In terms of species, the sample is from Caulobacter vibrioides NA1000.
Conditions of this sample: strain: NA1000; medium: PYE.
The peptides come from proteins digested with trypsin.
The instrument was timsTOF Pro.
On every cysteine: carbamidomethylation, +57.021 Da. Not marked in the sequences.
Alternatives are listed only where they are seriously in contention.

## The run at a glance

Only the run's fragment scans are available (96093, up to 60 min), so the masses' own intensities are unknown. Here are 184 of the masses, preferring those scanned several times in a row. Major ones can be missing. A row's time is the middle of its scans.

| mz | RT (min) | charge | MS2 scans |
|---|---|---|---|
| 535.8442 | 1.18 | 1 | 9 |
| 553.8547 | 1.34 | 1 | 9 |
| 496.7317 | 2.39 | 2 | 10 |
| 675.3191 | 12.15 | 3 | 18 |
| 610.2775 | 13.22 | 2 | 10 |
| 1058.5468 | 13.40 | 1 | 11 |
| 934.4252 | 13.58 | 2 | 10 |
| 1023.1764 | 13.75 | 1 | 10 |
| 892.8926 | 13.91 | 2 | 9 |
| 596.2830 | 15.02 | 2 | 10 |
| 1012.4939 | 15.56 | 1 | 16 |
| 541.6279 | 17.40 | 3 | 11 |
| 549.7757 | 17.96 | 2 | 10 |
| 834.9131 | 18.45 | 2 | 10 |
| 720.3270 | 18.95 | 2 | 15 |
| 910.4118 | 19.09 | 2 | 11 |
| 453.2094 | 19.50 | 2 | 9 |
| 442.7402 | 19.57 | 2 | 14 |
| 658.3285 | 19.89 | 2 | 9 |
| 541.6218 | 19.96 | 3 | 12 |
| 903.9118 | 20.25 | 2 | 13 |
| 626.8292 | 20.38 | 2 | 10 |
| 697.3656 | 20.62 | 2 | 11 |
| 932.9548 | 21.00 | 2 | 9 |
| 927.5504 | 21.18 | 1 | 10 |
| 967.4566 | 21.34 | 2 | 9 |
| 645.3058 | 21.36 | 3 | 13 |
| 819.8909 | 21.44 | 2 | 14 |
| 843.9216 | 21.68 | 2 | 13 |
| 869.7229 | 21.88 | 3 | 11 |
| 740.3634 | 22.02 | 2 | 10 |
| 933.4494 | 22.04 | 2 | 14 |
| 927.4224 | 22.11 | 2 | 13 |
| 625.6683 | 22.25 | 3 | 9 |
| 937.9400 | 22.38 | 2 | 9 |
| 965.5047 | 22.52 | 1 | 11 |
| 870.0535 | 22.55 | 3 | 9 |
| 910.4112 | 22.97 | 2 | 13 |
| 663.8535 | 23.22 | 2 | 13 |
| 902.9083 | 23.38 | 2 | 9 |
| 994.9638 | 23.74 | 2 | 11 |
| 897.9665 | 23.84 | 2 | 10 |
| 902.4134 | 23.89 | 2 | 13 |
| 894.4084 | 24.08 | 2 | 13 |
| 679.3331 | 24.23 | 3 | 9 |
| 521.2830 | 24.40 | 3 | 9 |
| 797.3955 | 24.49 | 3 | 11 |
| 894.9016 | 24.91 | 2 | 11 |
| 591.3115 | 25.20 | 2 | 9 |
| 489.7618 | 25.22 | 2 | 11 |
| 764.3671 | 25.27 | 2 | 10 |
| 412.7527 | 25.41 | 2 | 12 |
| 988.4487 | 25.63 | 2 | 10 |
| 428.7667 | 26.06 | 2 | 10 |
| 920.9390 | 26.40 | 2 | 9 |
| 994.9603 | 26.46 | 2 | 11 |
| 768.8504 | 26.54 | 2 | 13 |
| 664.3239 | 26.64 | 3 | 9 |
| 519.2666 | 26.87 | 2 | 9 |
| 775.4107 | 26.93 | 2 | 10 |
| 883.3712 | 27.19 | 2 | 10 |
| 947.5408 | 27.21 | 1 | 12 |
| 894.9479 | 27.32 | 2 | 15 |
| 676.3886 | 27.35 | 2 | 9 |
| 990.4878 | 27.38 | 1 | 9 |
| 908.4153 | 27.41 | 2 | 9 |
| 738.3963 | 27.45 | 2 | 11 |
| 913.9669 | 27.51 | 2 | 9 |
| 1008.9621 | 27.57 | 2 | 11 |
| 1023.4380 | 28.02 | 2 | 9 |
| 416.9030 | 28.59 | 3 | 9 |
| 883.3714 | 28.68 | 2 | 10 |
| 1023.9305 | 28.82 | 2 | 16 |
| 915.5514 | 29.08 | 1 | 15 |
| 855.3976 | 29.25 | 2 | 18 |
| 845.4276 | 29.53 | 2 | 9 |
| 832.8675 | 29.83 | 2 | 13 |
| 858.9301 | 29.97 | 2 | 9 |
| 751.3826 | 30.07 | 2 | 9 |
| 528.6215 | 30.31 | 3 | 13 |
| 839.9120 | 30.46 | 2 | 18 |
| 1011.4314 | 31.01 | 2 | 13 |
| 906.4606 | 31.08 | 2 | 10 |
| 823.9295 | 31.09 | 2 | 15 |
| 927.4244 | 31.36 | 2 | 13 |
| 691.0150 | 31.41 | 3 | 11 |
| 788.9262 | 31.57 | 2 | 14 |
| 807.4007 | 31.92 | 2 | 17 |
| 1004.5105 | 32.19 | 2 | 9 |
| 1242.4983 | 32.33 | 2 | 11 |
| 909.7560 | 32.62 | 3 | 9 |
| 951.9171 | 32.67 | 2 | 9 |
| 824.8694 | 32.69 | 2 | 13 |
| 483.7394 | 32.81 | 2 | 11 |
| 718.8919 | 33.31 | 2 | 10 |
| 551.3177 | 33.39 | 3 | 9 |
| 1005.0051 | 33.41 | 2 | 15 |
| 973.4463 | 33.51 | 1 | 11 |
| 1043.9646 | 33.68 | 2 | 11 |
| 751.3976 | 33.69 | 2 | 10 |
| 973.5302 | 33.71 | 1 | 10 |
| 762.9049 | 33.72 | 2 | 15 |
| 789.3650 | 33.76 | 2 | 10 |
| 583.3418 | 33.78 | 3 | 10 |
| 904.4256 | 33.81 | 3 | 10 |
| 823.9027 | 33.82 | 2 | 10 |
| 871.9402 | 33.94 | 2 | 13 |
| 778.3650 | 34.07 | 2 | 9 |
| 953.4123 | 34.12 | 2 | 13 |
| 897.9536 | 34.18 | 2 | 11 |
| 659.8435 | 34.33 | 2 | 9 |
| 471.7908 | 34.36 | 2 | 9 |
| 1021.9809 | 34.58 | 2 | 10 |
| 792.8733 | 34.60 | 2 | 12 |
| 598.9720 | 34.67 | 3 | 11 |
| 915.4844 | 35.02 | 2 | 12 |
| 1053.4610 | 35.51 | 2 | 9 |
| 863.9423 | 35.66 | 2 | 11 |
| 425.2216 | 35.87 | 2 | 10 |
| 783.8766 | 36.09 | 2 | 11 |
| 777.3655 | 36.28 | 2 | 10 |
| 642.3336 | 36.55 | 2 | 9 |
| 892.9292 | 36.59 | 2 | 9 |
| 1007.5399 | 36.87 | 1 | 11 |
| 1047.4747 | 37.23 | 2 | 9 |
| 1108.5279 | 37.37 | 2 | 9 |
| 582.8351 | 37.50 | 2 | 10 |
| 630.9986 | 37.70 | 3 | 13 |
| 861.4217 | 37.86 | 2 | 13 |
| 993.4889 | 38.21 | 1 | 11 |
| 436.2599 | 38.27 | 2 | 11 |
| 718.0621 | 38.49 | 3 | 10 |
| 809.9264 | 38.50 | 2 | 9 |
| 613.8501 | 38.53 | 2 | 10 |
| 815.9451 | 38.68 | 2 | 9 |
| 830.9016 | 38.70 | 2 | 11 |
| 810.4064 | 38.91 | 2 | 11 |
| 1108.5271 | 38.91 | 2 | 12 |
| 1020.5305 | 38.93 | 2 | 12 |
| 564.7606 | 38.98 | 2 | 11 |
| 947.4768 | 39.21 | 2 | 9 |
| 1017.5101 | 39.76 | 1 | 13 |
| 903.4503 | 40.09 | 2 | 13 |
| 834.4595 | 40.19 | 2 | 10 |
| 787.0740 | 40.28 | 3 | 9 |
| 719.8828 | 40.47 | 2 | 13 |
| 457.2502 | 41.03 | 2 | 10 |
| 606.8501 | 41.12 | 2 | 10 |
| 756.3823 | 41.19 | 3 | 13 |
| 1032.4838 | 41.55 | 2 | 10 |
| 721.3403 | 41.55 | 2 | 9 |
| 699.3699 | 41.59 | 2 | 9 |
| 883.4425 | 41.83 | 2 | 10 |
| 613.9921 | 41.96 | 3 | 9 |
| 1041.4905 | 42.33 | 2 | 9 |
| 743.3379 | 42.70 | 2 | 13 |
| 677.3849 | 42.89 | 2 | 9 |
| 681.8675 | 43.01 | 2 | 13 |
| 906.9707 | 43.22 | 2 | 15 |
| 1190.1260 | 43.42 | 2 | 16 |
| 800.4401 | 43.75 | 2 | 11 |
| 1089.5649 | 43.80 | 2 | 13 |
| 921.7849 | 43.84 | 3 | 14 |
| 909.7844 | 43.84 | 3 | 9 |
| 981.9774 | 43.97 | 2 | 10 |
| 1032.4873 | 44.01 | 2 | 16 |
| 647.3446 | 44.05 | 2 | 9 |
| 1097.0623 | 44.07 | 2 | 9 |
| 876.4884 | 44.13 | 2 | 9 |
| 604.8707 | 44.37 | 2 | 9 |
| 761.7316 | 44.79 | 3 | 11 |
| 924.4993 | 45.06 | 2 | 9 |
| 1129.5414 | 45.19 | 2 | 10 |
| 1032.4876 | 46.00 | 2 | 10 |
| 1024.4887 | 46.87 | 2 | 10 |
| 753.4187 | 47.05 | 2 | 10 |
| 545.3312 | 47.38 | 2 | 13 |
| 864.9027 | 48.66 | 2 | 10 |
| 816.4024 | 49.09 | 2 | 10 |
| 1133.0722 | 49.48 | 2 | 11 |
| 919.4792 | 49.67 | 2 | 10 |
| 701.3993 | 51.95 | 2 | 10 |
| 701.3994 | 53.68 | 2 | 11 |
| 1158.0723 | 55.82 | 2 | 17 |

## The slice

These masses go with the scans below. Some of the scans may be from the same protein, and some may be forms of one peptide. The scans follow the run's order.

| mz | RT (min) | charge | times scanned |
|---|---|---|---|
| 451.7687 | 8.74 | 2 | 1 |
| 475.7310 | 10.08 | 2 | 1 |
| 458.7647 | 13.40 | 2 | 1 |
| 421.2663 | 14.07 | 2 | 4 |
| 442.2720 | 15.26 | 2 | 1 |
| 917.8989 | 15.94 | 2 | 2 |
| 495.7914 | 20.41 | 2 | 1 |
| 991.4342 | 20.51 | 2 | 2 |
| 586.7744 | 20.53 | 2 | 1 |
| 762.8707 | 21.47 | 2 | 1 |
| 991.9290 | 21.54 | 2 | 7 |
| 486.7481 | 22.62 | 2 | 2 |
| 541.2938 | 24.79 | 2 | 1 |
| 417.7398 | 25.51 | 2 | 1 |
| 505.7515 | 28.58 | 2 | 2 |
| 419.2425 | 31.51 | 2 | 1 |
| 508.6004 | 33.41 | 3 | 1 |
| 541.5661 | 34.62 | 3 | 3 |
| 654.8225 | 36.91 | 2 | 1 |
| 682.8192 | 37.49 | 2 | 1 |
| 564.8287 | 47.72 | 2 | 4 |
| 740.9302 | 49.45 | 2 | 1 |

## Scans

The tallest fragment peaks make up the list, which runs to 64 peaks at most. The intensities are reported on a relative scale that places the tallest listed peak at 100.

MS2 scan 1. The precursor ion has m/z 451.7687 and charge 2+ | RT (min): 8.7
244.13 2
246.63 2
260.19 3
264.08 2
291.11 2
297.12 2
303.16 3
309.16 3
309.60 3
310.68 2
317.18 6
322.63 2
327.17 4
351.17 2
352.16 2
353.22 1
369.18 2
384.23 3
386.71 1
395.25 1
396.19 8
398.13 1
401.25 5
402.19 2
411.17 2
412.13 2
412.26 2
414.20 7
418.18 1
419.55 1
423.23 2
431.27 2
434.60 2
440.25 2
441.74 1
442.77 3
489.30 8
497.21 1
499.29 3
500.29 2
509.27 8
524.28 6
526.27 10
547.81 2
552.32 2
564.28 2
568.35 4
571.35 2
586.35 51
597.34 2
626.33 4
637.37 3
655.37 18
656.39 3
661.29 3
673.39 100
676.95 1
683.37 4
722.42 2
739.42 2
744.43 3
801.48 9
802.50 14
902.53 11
Annotated peaks:
y4	489.30
y5 +P	586.35
y6 +S	673.39
y7 +K	801.48
b3 +TKS	317.18
y5-H2O	568.35
y6-H2O	655.37
b5-H2O	524.28
parent	902.53
int PQT-H2O	309.16
int PQT	327.17
int SPQT	414.20
int PQTL	440.25
Hits:
1. TKSPQTLK (very high, 99%)
From: 3-hydroxyisobutyryl-CoA hydrolase (CCNA_01414, A0A0H3C7V7)

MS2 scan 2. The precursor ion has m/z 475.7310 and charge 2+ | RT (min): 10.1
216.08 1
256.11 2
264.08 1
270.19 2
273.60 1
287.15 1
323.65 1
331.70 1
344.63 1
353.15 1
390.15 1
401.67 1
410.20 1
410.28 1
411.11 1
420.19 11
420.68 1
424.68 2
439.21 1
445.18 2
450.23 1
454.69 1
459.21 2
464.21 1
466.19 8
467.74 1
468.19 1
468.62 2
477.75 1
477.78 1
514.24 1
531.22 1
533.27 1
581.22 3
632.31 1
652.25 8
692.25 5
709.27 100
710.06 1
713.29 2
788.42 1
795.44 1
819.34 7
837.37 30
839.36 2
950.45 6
Annotated peaks:
y3 +CMR	466.19
y4 +D	581.22
y5 +A	652.25
y6 +G	709.27
y7 +K	837.37
y6-NH3	692.25
parent	950.45
Hits:
1. IKGADCMR (very high, 99%)
From: 3-hydroxyisobutyryl-CoA hydrolase (CCNA_01414, A0A0H3C7V7)

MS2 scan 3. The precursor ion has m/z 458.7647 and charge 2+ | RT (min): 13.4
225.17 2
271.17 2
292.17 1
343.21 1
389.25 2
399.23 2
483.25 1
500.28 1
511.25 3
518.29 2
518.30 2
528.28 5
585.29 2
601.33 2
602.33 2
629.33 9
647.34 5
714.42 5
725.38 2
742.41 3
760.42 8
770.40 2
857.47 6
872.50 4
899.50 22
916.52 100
Annotated peaks:
y3 +TLR	389.25
y4 +E	518.29
y5 +E	647.34
y6 +I	760.42
b3 +RIE	399.23
b4 +E	528.28
b5 +T	629.33
b6 +L	742.41
y4-H2O	500.28
b4-NH3	511.25
b6-NH3	725.38
a5	601.33
a6	714.42
parent	916.52
Hits:
1. RIEETLR (very high, 99%)
From: 3-hydroxyisobutyryl-CoA hydrolase (CCNA_01414, A0A0H3C7V7)

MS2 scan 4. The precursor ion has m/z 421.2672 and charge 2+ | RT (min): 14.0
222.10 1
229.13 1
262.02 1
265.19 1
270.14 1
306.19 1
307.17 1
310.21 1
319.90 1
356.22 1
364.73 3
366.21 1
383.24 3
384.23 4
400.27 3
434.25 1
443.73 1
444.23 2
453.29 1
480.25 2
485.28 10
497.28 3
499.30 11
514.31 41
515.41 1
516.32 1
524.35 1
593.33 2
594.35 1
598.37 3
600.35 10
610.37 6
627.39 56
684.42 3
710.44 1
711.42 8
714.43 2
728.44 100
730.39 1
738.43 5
Annotated peaks:
y3 +RPK	400.27
y4 +N	514.31
y5 +L	627.39
y6 +T	728.44
y6^2	364.73
b5	598.37
y3-NH3	383.24
y4-NH3	497.28
y5-NH3	610.37
y6-H2O	710.44
y6-NH3	711.42
b3-H2O	310.21
int LNR	384.23
Hits:
1. ITLNRPK (very high, 99%)
From: 3-hydroxyisobutyryl-CoA hydrolase (CCNA_01414, A0A0H3C7V7)

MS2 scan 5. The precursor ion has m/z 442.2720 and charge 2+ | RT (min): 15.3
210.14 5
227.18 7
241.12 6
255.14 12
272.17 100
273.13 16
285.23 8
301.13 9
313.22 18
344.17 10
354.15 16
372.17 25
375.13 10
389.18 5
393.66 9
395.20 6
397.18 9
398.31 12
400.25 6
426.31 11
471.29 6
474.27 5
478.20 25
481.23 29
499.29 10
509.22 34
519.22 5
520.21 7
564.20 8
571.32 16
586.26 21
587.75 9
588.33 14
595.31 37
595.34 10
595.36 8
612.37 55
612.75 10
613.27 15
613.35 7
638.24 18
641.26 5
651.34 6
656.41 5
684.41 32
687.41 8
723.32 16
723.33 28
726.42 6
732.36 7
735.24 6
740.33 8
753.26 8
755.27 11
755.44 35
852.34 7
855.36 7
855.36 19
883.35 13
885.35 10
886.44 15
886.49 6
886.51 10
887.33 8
Annotated peaks:
y2 +PR	272.17
y5 +IAD	571.32
y6 +I	684.41
y7 +A	755.44
b3 +KAI	313.22
b4 +I	426.31
b6 +AD	612.37
y2-NH3	255.14
b6-NH3	595.34
a3	285.23
a4	398.31
Hits:
1. KAIIADPR (very high, 99%)
From: 3-hydroxyisobutyryl-CoA hydrolase (CCNA_01414, A0A0H3C7V7)

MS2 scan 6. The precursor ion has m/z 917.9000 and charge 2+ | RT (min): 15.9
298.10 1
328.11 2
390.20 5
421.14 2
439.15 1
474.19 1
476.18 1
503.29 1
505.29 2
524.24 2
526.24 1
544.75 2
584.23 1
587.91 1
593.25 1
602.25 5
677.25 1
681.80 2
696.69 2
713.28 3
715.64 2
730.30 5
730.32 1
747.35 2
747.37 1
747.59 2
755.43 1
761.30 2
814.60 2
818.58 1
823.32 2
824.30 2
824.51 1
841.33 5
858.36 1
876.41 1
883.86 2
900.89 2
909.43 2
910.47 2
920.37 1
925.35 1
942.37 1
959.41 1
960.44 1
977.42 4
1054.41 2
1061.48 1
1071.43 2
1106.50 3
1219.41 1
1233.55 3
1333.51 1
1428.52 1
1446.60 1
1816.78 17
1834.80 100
Annotated peaks:
y3 +QDK	390.20
y4 +L	503.29
y6 +DE	747.35
y7 +E	876.41
y10 +QQT	1233.55
b4	474.19
b5 +Q	602.25
b6 +Q	730.30
b7 +Q	858.36
b8 +T	959.41
y6-NH3	730.32
y9-NH3^2	544.75
b3-NH3	328.11
b5-H2O	584.23
b6-NH3	713.28
b7-NH3	841.33
b8-NH3	942.37
b9-NH3	1071.43
parent	1834.80
Hits:
1. QSEEQQQTEDELQDK (very high, 99%)
From: Beta-casein (CSN2, P02666, Bos taurus), a common contaminant

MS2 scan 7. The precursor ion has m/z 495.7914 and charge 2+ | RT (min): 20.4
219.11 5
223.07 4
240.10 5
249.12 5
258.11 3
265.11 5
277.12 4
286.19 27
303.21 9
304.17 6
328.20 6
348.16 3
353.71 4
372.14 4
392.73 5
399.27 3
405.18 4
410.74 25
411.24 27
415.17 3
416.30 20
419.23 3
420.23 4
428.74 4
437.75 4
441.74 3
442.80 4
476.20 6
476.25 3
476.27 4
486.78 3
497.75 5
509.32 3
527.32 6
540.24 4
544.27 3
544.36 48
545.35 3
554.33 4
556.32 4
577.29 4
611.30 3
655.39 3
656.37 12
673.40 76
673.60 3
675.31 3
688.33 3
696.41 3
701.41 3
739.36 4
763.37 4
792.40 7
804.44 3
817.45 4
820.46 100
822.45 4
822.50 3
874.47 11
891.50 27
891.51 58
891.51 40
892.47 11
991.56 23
Annotated peaks:
y2 +KR	303.21
y3 +L	416.30
y4 +Q	544.36
y5 +E	673.40
y6 +F	820.46
y6^2	410.74
y7 +A	891.51
y2-NH3	286.19
y3-NH3	399.27
y4-NH3	527.32
y5-H2O	655.39
y5-NH3	656.37
y5-H2O^2	328.20
y7-NH3	874.47
y7-NH3^2	437.75
parent-H2O^2	486.78
int EQ-H2O	240.10
int FE-CO	249.12
int EQ	258.11
int FE	277.12
int AFE	348.16
int FEQ	405.18
Hits:
1. VAFEQLKR (very high, 99%)
From: 3-hydroxyisobutyryl-CoA hydrolase (CCNA_01414, A0A0H3C7V7)

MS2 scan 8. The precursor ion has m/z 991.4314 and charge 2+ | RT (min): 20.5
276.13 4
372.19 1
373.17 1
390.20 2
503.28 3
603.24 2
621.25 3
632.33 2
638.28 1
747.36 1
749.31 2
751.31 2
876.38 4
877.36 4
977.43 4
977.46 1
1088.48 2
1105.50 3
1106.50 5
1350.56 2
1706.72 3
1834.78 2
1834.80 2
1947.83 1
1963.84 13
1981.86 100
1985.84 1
Relative to scan 6, the neutral mass is about 147.06 Da heavier. Recurring here: that scan's y3, y4 and y6. Shifted by that mass: that scan's b4 to 621.25 (b5 here), b5 to 749.31 (b6 here), b6 to 877.36 (b7 here).
Annotated peaks:
y3 +QDK	390.20
y4 +L	503.28
y5 +E	632.33
y6 +D	747.36
y7 +E	876.38
y8 +T	977.43
y9 +Q	1105.50
y14	1706.72
y15 +Q	1834.80
b2 +FQ	276.13
b5 +SEE	621.25
b6 +Q	749.31
b7 +Q	877.36
b9 +QT	1106.50
b11 +ED	1350.56
y3-H2O	372.19
y3-NH3	373.17
b5-H2O	603.24
b9-H2O	1088.48
parent	1981.86
Hits:
1. FQSEEQQQTEDELQDK (very high, 99%)
From: Beta-casein (CSN2, P02666, Bos taurus), a common contaminant

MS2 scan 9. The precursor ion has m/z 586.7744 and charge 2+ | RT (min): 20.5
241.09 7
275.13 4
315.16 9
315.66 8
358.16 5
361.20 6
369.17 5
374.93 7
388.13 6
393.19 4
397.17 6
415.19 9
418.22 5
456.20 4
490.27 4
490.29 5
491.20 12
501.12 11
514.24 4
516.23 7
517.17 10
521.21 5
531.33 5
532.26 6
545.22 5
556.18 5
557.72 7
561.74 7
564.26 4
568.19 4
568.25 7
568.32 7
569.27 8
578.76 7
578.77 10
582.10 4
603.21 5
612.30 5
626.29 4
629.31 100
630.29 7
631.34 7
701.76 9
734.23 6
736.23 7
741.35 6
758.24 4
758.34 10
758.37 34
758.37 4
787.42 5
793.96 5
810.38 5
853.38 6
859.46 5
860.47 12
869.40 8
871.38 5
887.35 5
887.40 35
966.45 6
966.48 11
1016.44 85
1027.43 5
Annotated peaks:
y2 +WR	361.20
y3 +G	418.22
y4 +N	532.26
y5 +P	629.31
y5^2	315.16
y6 +E	758.37
y7 +E	887.40
y8 +E	1016.44
b4	415.19
y7-H2O	869.40
b4-H2O	397.17
int VEE	358.16
int EEE	388.13
Hits:
1. GVEEEPNGWR (high, 90%)
From: S-adenosylmethionine-dependent methyltransferase related protein (flmE, A0A0H3CB26)

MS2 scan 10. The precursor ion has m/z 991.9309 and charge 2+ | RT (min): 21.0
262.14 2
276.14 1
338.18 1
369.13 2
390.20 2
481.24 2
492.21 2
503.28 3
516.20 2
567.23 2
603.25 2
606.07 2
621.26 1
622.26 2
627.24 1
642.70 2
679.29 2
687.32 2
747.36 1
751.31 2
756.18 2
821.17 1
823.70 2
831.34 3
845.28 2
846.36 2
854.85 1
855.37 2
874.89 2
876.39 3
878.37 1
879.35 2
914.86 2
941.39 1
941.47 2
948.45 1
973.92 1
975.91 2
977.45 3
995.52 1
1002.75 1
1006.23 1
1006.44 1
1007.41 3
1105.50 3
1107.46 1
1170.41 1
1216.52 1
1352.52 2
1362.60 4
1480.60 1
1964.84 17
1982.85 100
Compared with scan 8, this peptide measures about 1.00 Da heavier. Recurring here: scan 8's b2, b5, y3, y4, y6, y7, y8 and y9. Shifted by that mass: scan 8's b7 to 878.37.
Annotated peaks:
y2 +DK	262.14
y3 +Q	390.20
y4 +L	503.28
y6 +DE	747.36
y7 +E	876.39
y8 +T	977.45
y9 +Q	1105.50
y11 +Q[+0.9840]Q	1362.60
b2 +FQ	276.14
b4 +SE	492.21
b5 +E	621.26
b7 +Q[+0.9840]Q	878.37
b9 +QT	1107.46
b12 +EDE	1480.60
y10-NH3	1216.52
b5-H2O	603.25
parent	1982.85
Hits:
1. FQSEEQ[+0.9840]QQTEDELQDK (low, 55%)
2. FQSEEQQ[+0.9840]QTEDELQDK (low, 40%)
The site of the modification is ambiguous.
From: Beta-casein (CSN2, P02666, Bos taurus), a common contaminant

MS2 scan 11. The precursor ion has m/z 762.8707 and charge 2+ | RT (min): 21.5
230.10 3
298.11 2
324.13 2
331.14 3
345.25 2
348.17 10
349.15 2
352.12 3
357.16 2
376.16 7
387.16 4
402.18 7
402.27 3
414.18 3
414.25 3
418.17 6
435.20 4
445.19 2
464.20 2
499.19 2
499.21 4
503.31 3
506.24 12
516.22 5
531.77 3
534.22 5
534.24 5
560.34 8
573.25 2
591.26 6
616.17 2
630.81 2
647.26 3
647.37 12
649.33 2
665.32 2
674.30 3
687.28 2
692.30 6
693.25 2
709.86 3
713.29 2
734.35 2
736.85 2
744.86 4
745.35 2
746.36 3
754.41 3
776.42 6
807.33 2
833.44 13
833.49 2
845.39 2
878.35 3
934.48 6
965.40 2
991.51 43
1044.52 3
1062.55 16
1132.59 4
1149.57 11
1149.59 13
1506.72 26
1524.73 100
Annotated peaks: none made
Hits: no reliable match

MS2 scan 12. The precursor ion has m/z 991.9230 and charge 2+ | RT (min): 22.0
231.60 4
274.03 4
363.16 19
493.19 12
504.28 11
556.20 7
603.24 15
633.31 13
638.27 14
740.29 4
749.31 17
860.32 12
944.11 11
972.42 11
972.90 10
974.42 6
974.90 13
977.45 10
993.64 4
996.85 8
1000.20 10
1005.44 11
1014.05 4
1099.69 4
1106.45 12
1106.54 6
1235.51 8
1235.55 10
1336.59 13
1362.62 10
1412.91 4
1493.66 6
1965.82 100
Annotated peaks:
y4	504.28
y5 +E	633.31
y11	1362.62
b3 +FQS	363.16
b6 +EEQ	749.31
b8 +QQ	1005.44
b10 +TE	1235.51
b5-H2O	603.24
Hits:
1. FQSEEQQQTEDELQ[+0.9840]DK (low, 50%)
From: Beta-casein (CSN2, P02666, Bos taurus), a common contaminant, if the peptide is right

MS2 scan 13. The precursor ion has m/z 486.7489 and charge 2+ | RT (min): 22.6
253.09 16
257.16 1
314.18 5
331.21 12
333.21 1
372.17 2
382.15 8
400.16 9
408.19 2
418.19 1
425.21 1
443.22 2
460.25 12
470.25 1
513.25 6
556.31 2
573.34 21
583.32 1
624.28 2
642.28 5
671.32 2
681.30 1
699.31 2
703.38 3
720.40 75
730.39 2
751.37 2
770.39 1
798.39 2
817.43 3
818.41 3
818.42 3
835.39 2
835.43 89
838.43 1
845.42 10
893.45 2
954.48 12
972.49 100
Annotated peaks:
y3 +GVR	331.21
y4 +E	460.25
y5 +I	573.34
y6 +F	720.40
y7 +D	835.43
b2 +HD	253.09
b3 +F	400.16
b4 +I	513.25
b5 +E	642.28
b6 +G	699.31
y2-NH3	257.16
y3-NH3	314.18
y4-NH3	443.22
y5-NH3	556.31
y6-NH3	703.38
y7-H2O	817.43
y7-NH3	818.41
b3-H2O	382.15
b5-H2O	624.28
b6-H2O	681.30
a3	372.17
a6	671.32
parent	972.49
y7-H2O isotope	818.42
Hits:
1. HDFIEGVR (very high, 99%)
From: 3-hydroxyisobutyryl-CoA hydrolase (CCNA_01414, A0A0H3C7V7)

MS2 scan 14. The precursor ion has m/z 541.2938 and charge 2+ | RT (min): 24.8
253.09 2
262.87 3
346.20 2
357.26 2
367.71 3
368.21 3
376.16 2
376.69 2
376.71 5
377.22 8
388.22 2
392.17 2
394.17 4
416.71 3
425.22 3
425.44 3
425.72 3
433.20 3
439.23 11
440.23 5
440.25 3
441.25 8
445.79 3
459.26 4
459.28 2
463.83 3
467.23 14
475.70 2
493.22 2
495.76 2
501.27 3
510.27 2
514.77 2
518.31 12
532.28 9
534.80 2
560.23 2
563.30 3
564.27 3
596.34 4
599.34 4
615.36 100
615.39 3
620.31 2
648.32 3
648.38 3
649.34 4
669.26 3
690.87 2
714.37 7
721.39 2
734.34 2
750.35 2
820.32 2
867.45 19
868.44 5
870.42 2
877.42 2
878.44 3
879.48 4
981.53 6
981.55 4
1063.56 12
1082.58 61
Annotated peaks:
y4	518.31
y5 +P	615.36
y6^2 +H	376.71
y7 +D	867.45
b4	467.23
b5 +P	564.27
y7-H2O^2	425.22
y7-NH3^2	425.72
parent-H2O^2	532.28
int PPVF	441.25
Hits:
1. TLDHPPVFR (very high, 98%)
From: RNA-binding protein ProXp-ala (CCNA_00110, A0A0H3C2S2)

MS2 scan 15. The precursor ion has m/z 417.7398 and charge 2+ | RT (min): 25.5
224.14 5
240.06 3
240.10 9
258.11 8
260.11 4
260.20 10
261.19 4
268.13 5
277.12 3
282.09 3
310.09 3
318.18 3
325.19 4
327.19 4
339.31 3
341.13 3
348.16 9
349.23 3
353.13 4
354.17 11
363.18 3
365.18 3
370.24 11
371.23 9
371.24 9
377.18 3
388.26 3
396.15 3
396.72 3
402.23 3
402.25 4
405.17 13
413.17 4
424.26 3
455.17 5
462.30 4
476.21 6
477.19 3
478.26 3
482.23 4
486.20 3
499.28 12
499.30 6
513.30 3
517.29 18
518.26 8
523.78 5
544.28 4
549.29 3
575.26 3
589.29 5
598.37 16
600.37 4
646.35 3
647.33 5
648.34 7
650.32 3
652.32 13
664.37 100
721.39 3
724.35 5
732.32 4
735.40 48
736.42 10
Compared with scan 7, this peptide measures about 156.10 Da lighter. Shifted by that mass: that scan's y3 to 260.20 (y2 here), y4 to 388.26 (y3 here), y5 to 517.29 (y4 here), y6 to 664.37 (y5 here), y7 to 735.40 (y6 here).
Annotated peaks:
y2 +LK	260.20
y3 +Q	388.26
y4 +E	517.29
y5 +F	664.37
y6 +A	735.40
b3 +VAF	318.18
y3-H2O	370.24
y3-NH3	371.23
y4-H2O	499.28
y5-H2O	646.35
y5-NH3	647.33
int FE	277.12
int AFE	348.16
int FEQ	405.17
int AFEQ	476.21
int FEQL	518.26
Hits:
1. VAFEQLK (very high, 99%)
From: 3-hydroxyisobutyryl-CoA hydrolase (CCNA_01414, A0A0H3C7V7)

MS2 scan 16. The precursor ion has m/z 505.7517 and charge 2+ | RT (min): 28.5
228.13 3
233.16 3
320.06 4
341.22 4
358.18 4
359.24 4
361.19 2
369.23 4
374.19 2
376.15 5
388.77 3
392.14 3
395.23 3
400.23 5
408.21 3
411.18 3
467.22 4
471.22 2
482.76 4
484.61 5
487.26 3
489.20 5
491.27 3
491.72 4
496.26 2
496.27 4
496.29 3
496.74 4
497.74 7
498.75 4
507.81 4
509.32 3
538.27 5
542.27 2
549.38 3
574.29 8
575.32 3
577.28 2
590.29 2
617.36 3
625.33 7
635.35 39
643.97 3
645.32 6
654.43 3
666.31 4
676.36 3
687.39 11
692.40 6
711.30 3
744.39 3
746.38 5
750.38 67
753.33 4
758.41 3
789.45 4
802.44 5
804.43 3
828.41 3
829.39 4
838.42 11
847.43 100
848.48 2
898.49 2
Annotated peaks:
y3 +IAR	359.24
y5 +EF	635.35
y6 +D	750.38
y7 +P	847.43
b3 +YPD	376.15
Hits:
1. YPDEFIAR (high, 90%)
From: S-adenosylmethionine-dependent methyltransferase related protein (flmE, A0A0H3CB26)

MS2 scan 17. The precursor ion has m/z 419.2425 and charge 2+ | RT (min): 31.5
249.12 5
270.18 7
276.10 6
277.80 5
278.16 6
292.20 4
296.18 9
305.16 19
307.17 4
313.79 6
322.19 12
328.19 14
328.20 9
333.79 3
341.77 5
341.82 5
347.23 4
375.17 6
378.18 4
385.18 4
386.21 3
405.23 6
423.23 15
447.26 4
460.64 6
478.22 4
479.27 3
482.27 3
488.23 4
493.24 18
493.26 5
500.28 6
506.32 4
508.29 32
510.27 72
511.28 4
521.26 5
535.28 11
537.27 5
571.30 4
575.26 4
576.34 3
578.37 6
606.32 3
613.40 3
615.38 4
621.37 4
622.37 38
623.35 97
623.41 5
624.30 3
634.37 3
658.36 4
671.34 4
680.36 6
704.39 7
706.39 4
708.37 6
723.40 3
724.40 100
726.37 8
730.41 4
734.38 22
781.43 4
Annotated peaks:
y2 +FR	322.19
y3 +T	423.23
y4 +S	510.27
y5 +L	623.35
y6 +T	724.40
y2-NH3	305.16
y3-H2O	405.23
y4-NH3	493.24
y5-NH3	606.32
y6-H2O	706.39
int TF	249.12
Hits:
1. LTLSTFR (very high, 99%)
From: Acetyltransferase (CCNA_03370, A0A0H3CBE9)

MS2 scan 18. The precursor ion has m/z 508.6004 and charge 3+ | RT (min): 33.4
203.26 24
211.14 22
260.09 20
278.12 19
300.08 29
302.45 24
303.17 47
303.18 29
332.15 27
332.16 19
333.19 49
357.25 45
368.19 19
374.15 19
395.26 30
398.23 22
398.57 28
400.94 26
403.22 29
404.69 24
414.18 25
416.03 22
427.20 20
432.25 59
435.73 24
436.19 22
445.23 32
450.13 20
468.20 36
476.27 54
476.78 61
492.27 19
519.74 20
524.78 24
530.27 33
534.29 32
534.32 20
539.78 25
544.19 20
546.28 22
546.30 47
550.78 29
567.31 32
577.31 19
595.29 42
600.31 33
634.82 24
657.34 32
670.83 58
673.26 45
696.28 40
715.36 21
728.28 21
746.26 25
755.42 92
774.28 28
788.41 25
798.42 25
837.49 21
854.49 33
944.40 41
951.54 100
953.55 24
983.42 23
Annotated peaks:
y3 +PLK	357.25
y6 +NFH	755.42
y7 +V	854.49
y8 +P	951.54
y8^2	476.27
y10^2 +SD	577.31
y11^2 +D	634.82
y9-H2O^2	524.78
Hits:
1. ALADSDPVNFHPLK (high, 90%)
From: RNA-binding protein ProXp-ala (CCNA_00110, A0A0H3C2S2)

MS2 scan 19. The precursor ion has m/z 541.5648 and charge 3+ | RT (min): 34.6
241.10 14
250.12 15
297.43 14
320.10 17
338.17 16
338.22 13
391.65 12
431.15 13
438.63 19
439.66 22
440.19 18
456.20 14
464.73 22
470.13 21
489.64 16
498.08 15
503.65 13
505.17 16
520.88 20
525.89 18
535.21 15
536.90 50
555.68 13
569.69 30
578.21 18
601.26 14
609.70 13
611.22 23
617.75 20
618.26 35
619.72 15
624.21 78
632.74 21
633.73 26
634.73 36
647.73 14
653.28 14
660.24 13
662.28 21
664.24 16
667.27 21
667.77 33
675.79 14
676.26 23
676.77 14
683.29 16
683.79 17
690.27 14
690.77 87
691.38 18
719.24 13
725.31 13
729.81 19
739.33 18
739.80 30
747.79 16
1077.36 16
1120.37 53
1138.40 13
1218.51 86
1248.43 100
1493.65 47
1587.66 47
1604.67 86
Annotated peaks: none made
Hits: unassigned

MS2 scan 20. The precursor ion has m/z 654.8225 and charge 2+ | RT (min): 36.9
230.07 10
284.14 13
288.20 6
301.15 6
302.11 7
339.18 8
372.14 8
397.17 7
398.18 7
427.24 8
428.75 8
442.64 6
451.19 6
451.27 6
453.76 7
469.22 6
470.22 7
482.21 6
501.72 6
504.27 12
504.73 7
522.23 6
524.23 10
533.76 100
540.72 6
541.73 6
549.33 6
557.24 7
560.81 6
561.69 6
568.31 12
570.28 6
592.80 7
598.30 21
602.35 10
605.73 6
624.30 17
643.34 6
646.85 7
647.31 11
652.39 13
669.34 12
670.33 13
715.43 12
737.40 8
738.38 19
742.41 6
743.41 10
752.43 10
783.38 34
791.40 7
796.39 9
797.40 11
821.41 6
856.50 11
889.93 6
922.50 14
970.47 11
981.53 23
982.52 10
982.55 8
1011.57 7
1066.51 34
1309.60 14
Annotated peaks:
y4	598.30
y5 +A	669.34
y6 +N	783.38
y8 +PW	1066.51
y8^2	533.76
int PWN	398.18
int PWNA	469.22
Hits:
1. EIPWNAPYYR (high, 90%)
From: Acetyltransferase (CCNA_03370, A0A0H3CBE9)

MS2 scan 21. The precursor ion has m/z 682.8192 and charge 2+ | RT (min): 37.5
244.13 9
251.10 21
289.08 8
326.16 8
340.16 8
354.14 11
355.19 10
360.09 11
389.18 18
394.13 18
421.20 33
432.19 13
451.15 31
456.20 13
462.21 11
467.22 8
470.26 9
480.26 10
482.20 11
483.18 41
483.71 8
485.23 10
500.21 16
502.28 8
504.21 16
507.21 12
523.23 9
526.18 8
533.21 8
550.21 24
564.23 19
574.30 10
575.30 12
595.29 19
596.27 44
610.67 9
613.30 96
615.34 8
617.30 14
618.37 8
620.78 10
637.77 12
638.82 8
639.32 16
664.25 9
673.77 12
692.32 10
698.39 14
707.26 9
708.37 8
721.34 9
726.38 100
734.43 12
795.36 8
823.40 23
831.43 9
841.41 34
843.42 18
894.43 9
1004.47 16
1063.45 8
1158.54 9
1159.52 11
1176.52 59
Annotated peaks: none made
Hits: unknown

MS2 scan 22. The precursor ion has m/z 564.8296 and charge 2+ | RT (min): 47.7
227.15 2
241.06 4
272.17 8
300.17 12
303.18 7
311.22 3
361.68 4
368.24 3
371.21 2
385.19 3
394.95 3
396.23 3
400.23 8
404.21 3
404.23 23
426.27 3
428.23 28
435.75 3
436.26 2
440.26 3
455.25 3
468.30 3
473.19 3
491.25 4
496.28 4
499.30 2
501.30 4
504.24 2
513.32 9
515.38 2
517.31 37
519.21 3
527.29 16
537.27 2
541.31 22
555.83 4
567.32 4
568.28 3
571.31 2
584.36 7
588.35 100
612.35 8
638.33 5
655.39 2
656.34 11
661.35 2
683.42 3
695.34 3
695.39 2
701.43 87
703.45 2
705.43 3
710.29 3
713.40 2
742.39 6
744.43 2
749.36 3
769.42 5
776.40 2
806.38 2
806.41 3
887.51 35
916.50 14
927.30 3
Annotated peaks:
y3 +GAR	303.18
y4 +T	404.23
y5 +L	517.31
y6 +A	588.35
y7 +L	701.43
y8 +W	887.51
b4	428.23
b5 +L	541.31
b6 +A	612.35
y5-H2O	499.30
y6-NH3	571.31
y7-H2O	683.42
y8-NH3^2	435.75
a4	400.23
a5	513.32
parent-H2O^2	555.83
int LW	300.17
int WLA	371.21
Hits:
1. AGLWLALTGAR (very high, 99%)
From: 3-hydroxyisobutyryl-CoA hydrolase (CCNA_01414, A0A0H3C7V7)

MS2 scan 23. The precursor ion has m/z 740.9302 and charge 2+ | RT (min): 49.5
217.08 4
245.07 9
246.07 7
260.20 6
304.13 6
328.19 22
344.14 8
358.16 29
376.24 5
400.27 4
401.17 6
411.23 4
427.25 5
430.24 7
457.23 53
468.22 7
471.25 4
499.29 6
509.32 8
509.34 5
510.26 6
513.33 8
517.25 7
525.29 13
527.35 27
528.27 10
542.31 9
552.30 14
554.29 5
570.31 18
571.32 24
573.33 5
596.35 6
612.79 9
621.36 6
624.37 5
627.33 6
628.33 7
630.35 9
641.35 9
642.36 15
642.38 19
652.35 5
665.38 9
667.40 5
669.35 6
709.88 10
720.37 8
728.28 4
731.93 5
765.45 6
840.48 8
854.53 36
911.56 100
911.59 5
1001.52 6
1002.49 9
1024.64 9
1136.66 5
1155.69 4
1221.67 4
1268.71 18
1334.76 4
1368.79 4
Annotated peaks:
y2 +LK	260.20
y5 +PVA	527.35
y6 +D	642.38
y8 +LV	854.53
y9 +G	911.56
y10 +L	1024.64
y12 +DE	1268.71
b3 +LVD	328.19
b4 +E	457.23
b5 +L	570.31
b6 +G	627.33
b12	1221.67
b13 +L	1334.76
y6-H2O	624.37
y11-NH3	1136.66
b5-H2O	552.30
parent-H2O^2	731.93
int DEL	358.16
int VDPV	411.23
Hits:
1. LVDELGLVDPVALK (very high, 99%)
From: S-adenosylmethionine-dependent methyltransferase related protein (flmE, A0A0H3CB26)

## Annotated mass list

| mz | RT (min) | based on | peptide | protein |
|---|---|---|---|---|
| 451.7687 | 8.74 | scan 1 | TKSPQTLK | 3-hydroxyisobutyryl-CoA hydrolase (A0A0H3C7V7) |
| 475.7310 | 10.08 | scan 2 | IKGADCMR | 3-hydroxyisobutyryl-CoA hydrolase (A0A0H3C7V7) |
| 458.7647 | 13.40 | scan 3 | RIEETLR | 3-hydroxyisobutyryl-CoA hydrolase (A0A0H3C7V7) |
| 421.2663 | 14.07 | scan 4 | ITLNRPK | 3-hydroxyisobutyryl-CoA hydrolase (A0A0H3C7V7) |
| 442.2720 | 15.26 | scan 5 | KAIIADPR | 3-hydroxyisobutyryl-CoA hydrolase (A0A0H3C7V7) |
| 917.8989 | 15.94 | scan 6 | QSEEQQQTEDELQDK | CSN2 of Bos taurus, a contaminant |
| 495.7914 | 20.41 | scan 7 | VAFEQLKR | 3-hydroxyisobutyryl-CoA hydrolase (A0A0H3C7V7) |
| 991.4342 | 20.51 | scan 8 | FQSEEQQQTEDELQDK | CSN2 of Bos taurus, a contaminant |
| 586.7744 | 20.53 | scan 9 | GVEEEPNGWR | flmE |
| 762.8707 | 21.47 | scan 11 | unknown | - |
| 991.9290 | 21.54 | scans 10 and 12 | FQSEEQ[+0.9840]QQTEDELQDK (site uncertain) | CSN2 of Bos taurus, a contaminant |
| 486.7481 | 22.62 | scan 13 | HDFIEGVR | 3-hydroxyisobutyryl-CoA hydrolase (A0A0H3C7V7) |
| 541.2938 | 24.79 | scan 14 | TLDHPPVFR | RNA-binding protein ProXp-ala (A0A0H3C2S2) |
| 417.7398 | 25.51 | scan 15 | VAFEQLK | 3-hydroxyisobutyryl-CoA hydrolase (A0A0H3C7V7) |
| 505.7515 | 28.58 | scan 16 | YPDEFIAR | flmE |
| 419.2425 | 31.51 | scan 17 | LTLSTFR | Acetyltransferase (A0A0H3CBE9) |
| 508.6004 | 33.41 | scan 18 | ALADSDPVNFHPLK | RNA-binding protein ProXp-ala (A0A0H3C2S2) |
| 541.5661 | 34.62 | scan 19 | unknown | - |
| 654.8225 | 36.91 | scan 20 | EIPWNAPYYR | Acetyltransferase (A0A0H3CBE9) |
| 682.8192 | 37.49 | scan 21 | unknown | - |
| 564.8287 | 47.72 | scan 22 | AGLWLALTGAR | 3-hydroxyisobutyryl-CoA hydrolase (A0A0H3C7V7) |
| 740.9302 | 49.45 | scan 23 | LVDELGLVDPVALK | flmE |

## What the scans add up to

- Scans 1, 2, 3, 4, 5, 7, 13, 15 and 22: 9 peptides of 3-hydroxyisobutyryl-CoA hydrolase (CCNA_01414, A0A0H3C7V7). These scans cover residues 18-24, 160-178, 196-210, 261-276 and 301-308 of its 350 residues.
- Scans 6, 8 and 10: 2 peptides of Beta-casein (CSN2, P02666, Bos taurus), a common contaminant. These scans cover residues 48-63 of its 224 residues. Scan 12 may belong here too.
- Scans 9, 16 and 23: 3 peptides of S-adenosylmethionine-dependent methyltransferase related protein (flmE, A0A0H3CB26). These scans cover residues 12-19, 143-152 and 177-190 of its 215 residues.
- Scans 14 and 18: 2 peptides of RNA-binding protein ProXp-ala (CCNA_00110, A0A0H3C2S2). These scans cover residues 20-28 and 120-133 of its 168 residues.
- Scans 17 and 20: 2 peptides of Acetyltransferase (CCNA_03370, A0A0H3CBE9). These scans cover residues 116-132 of its 173 residues.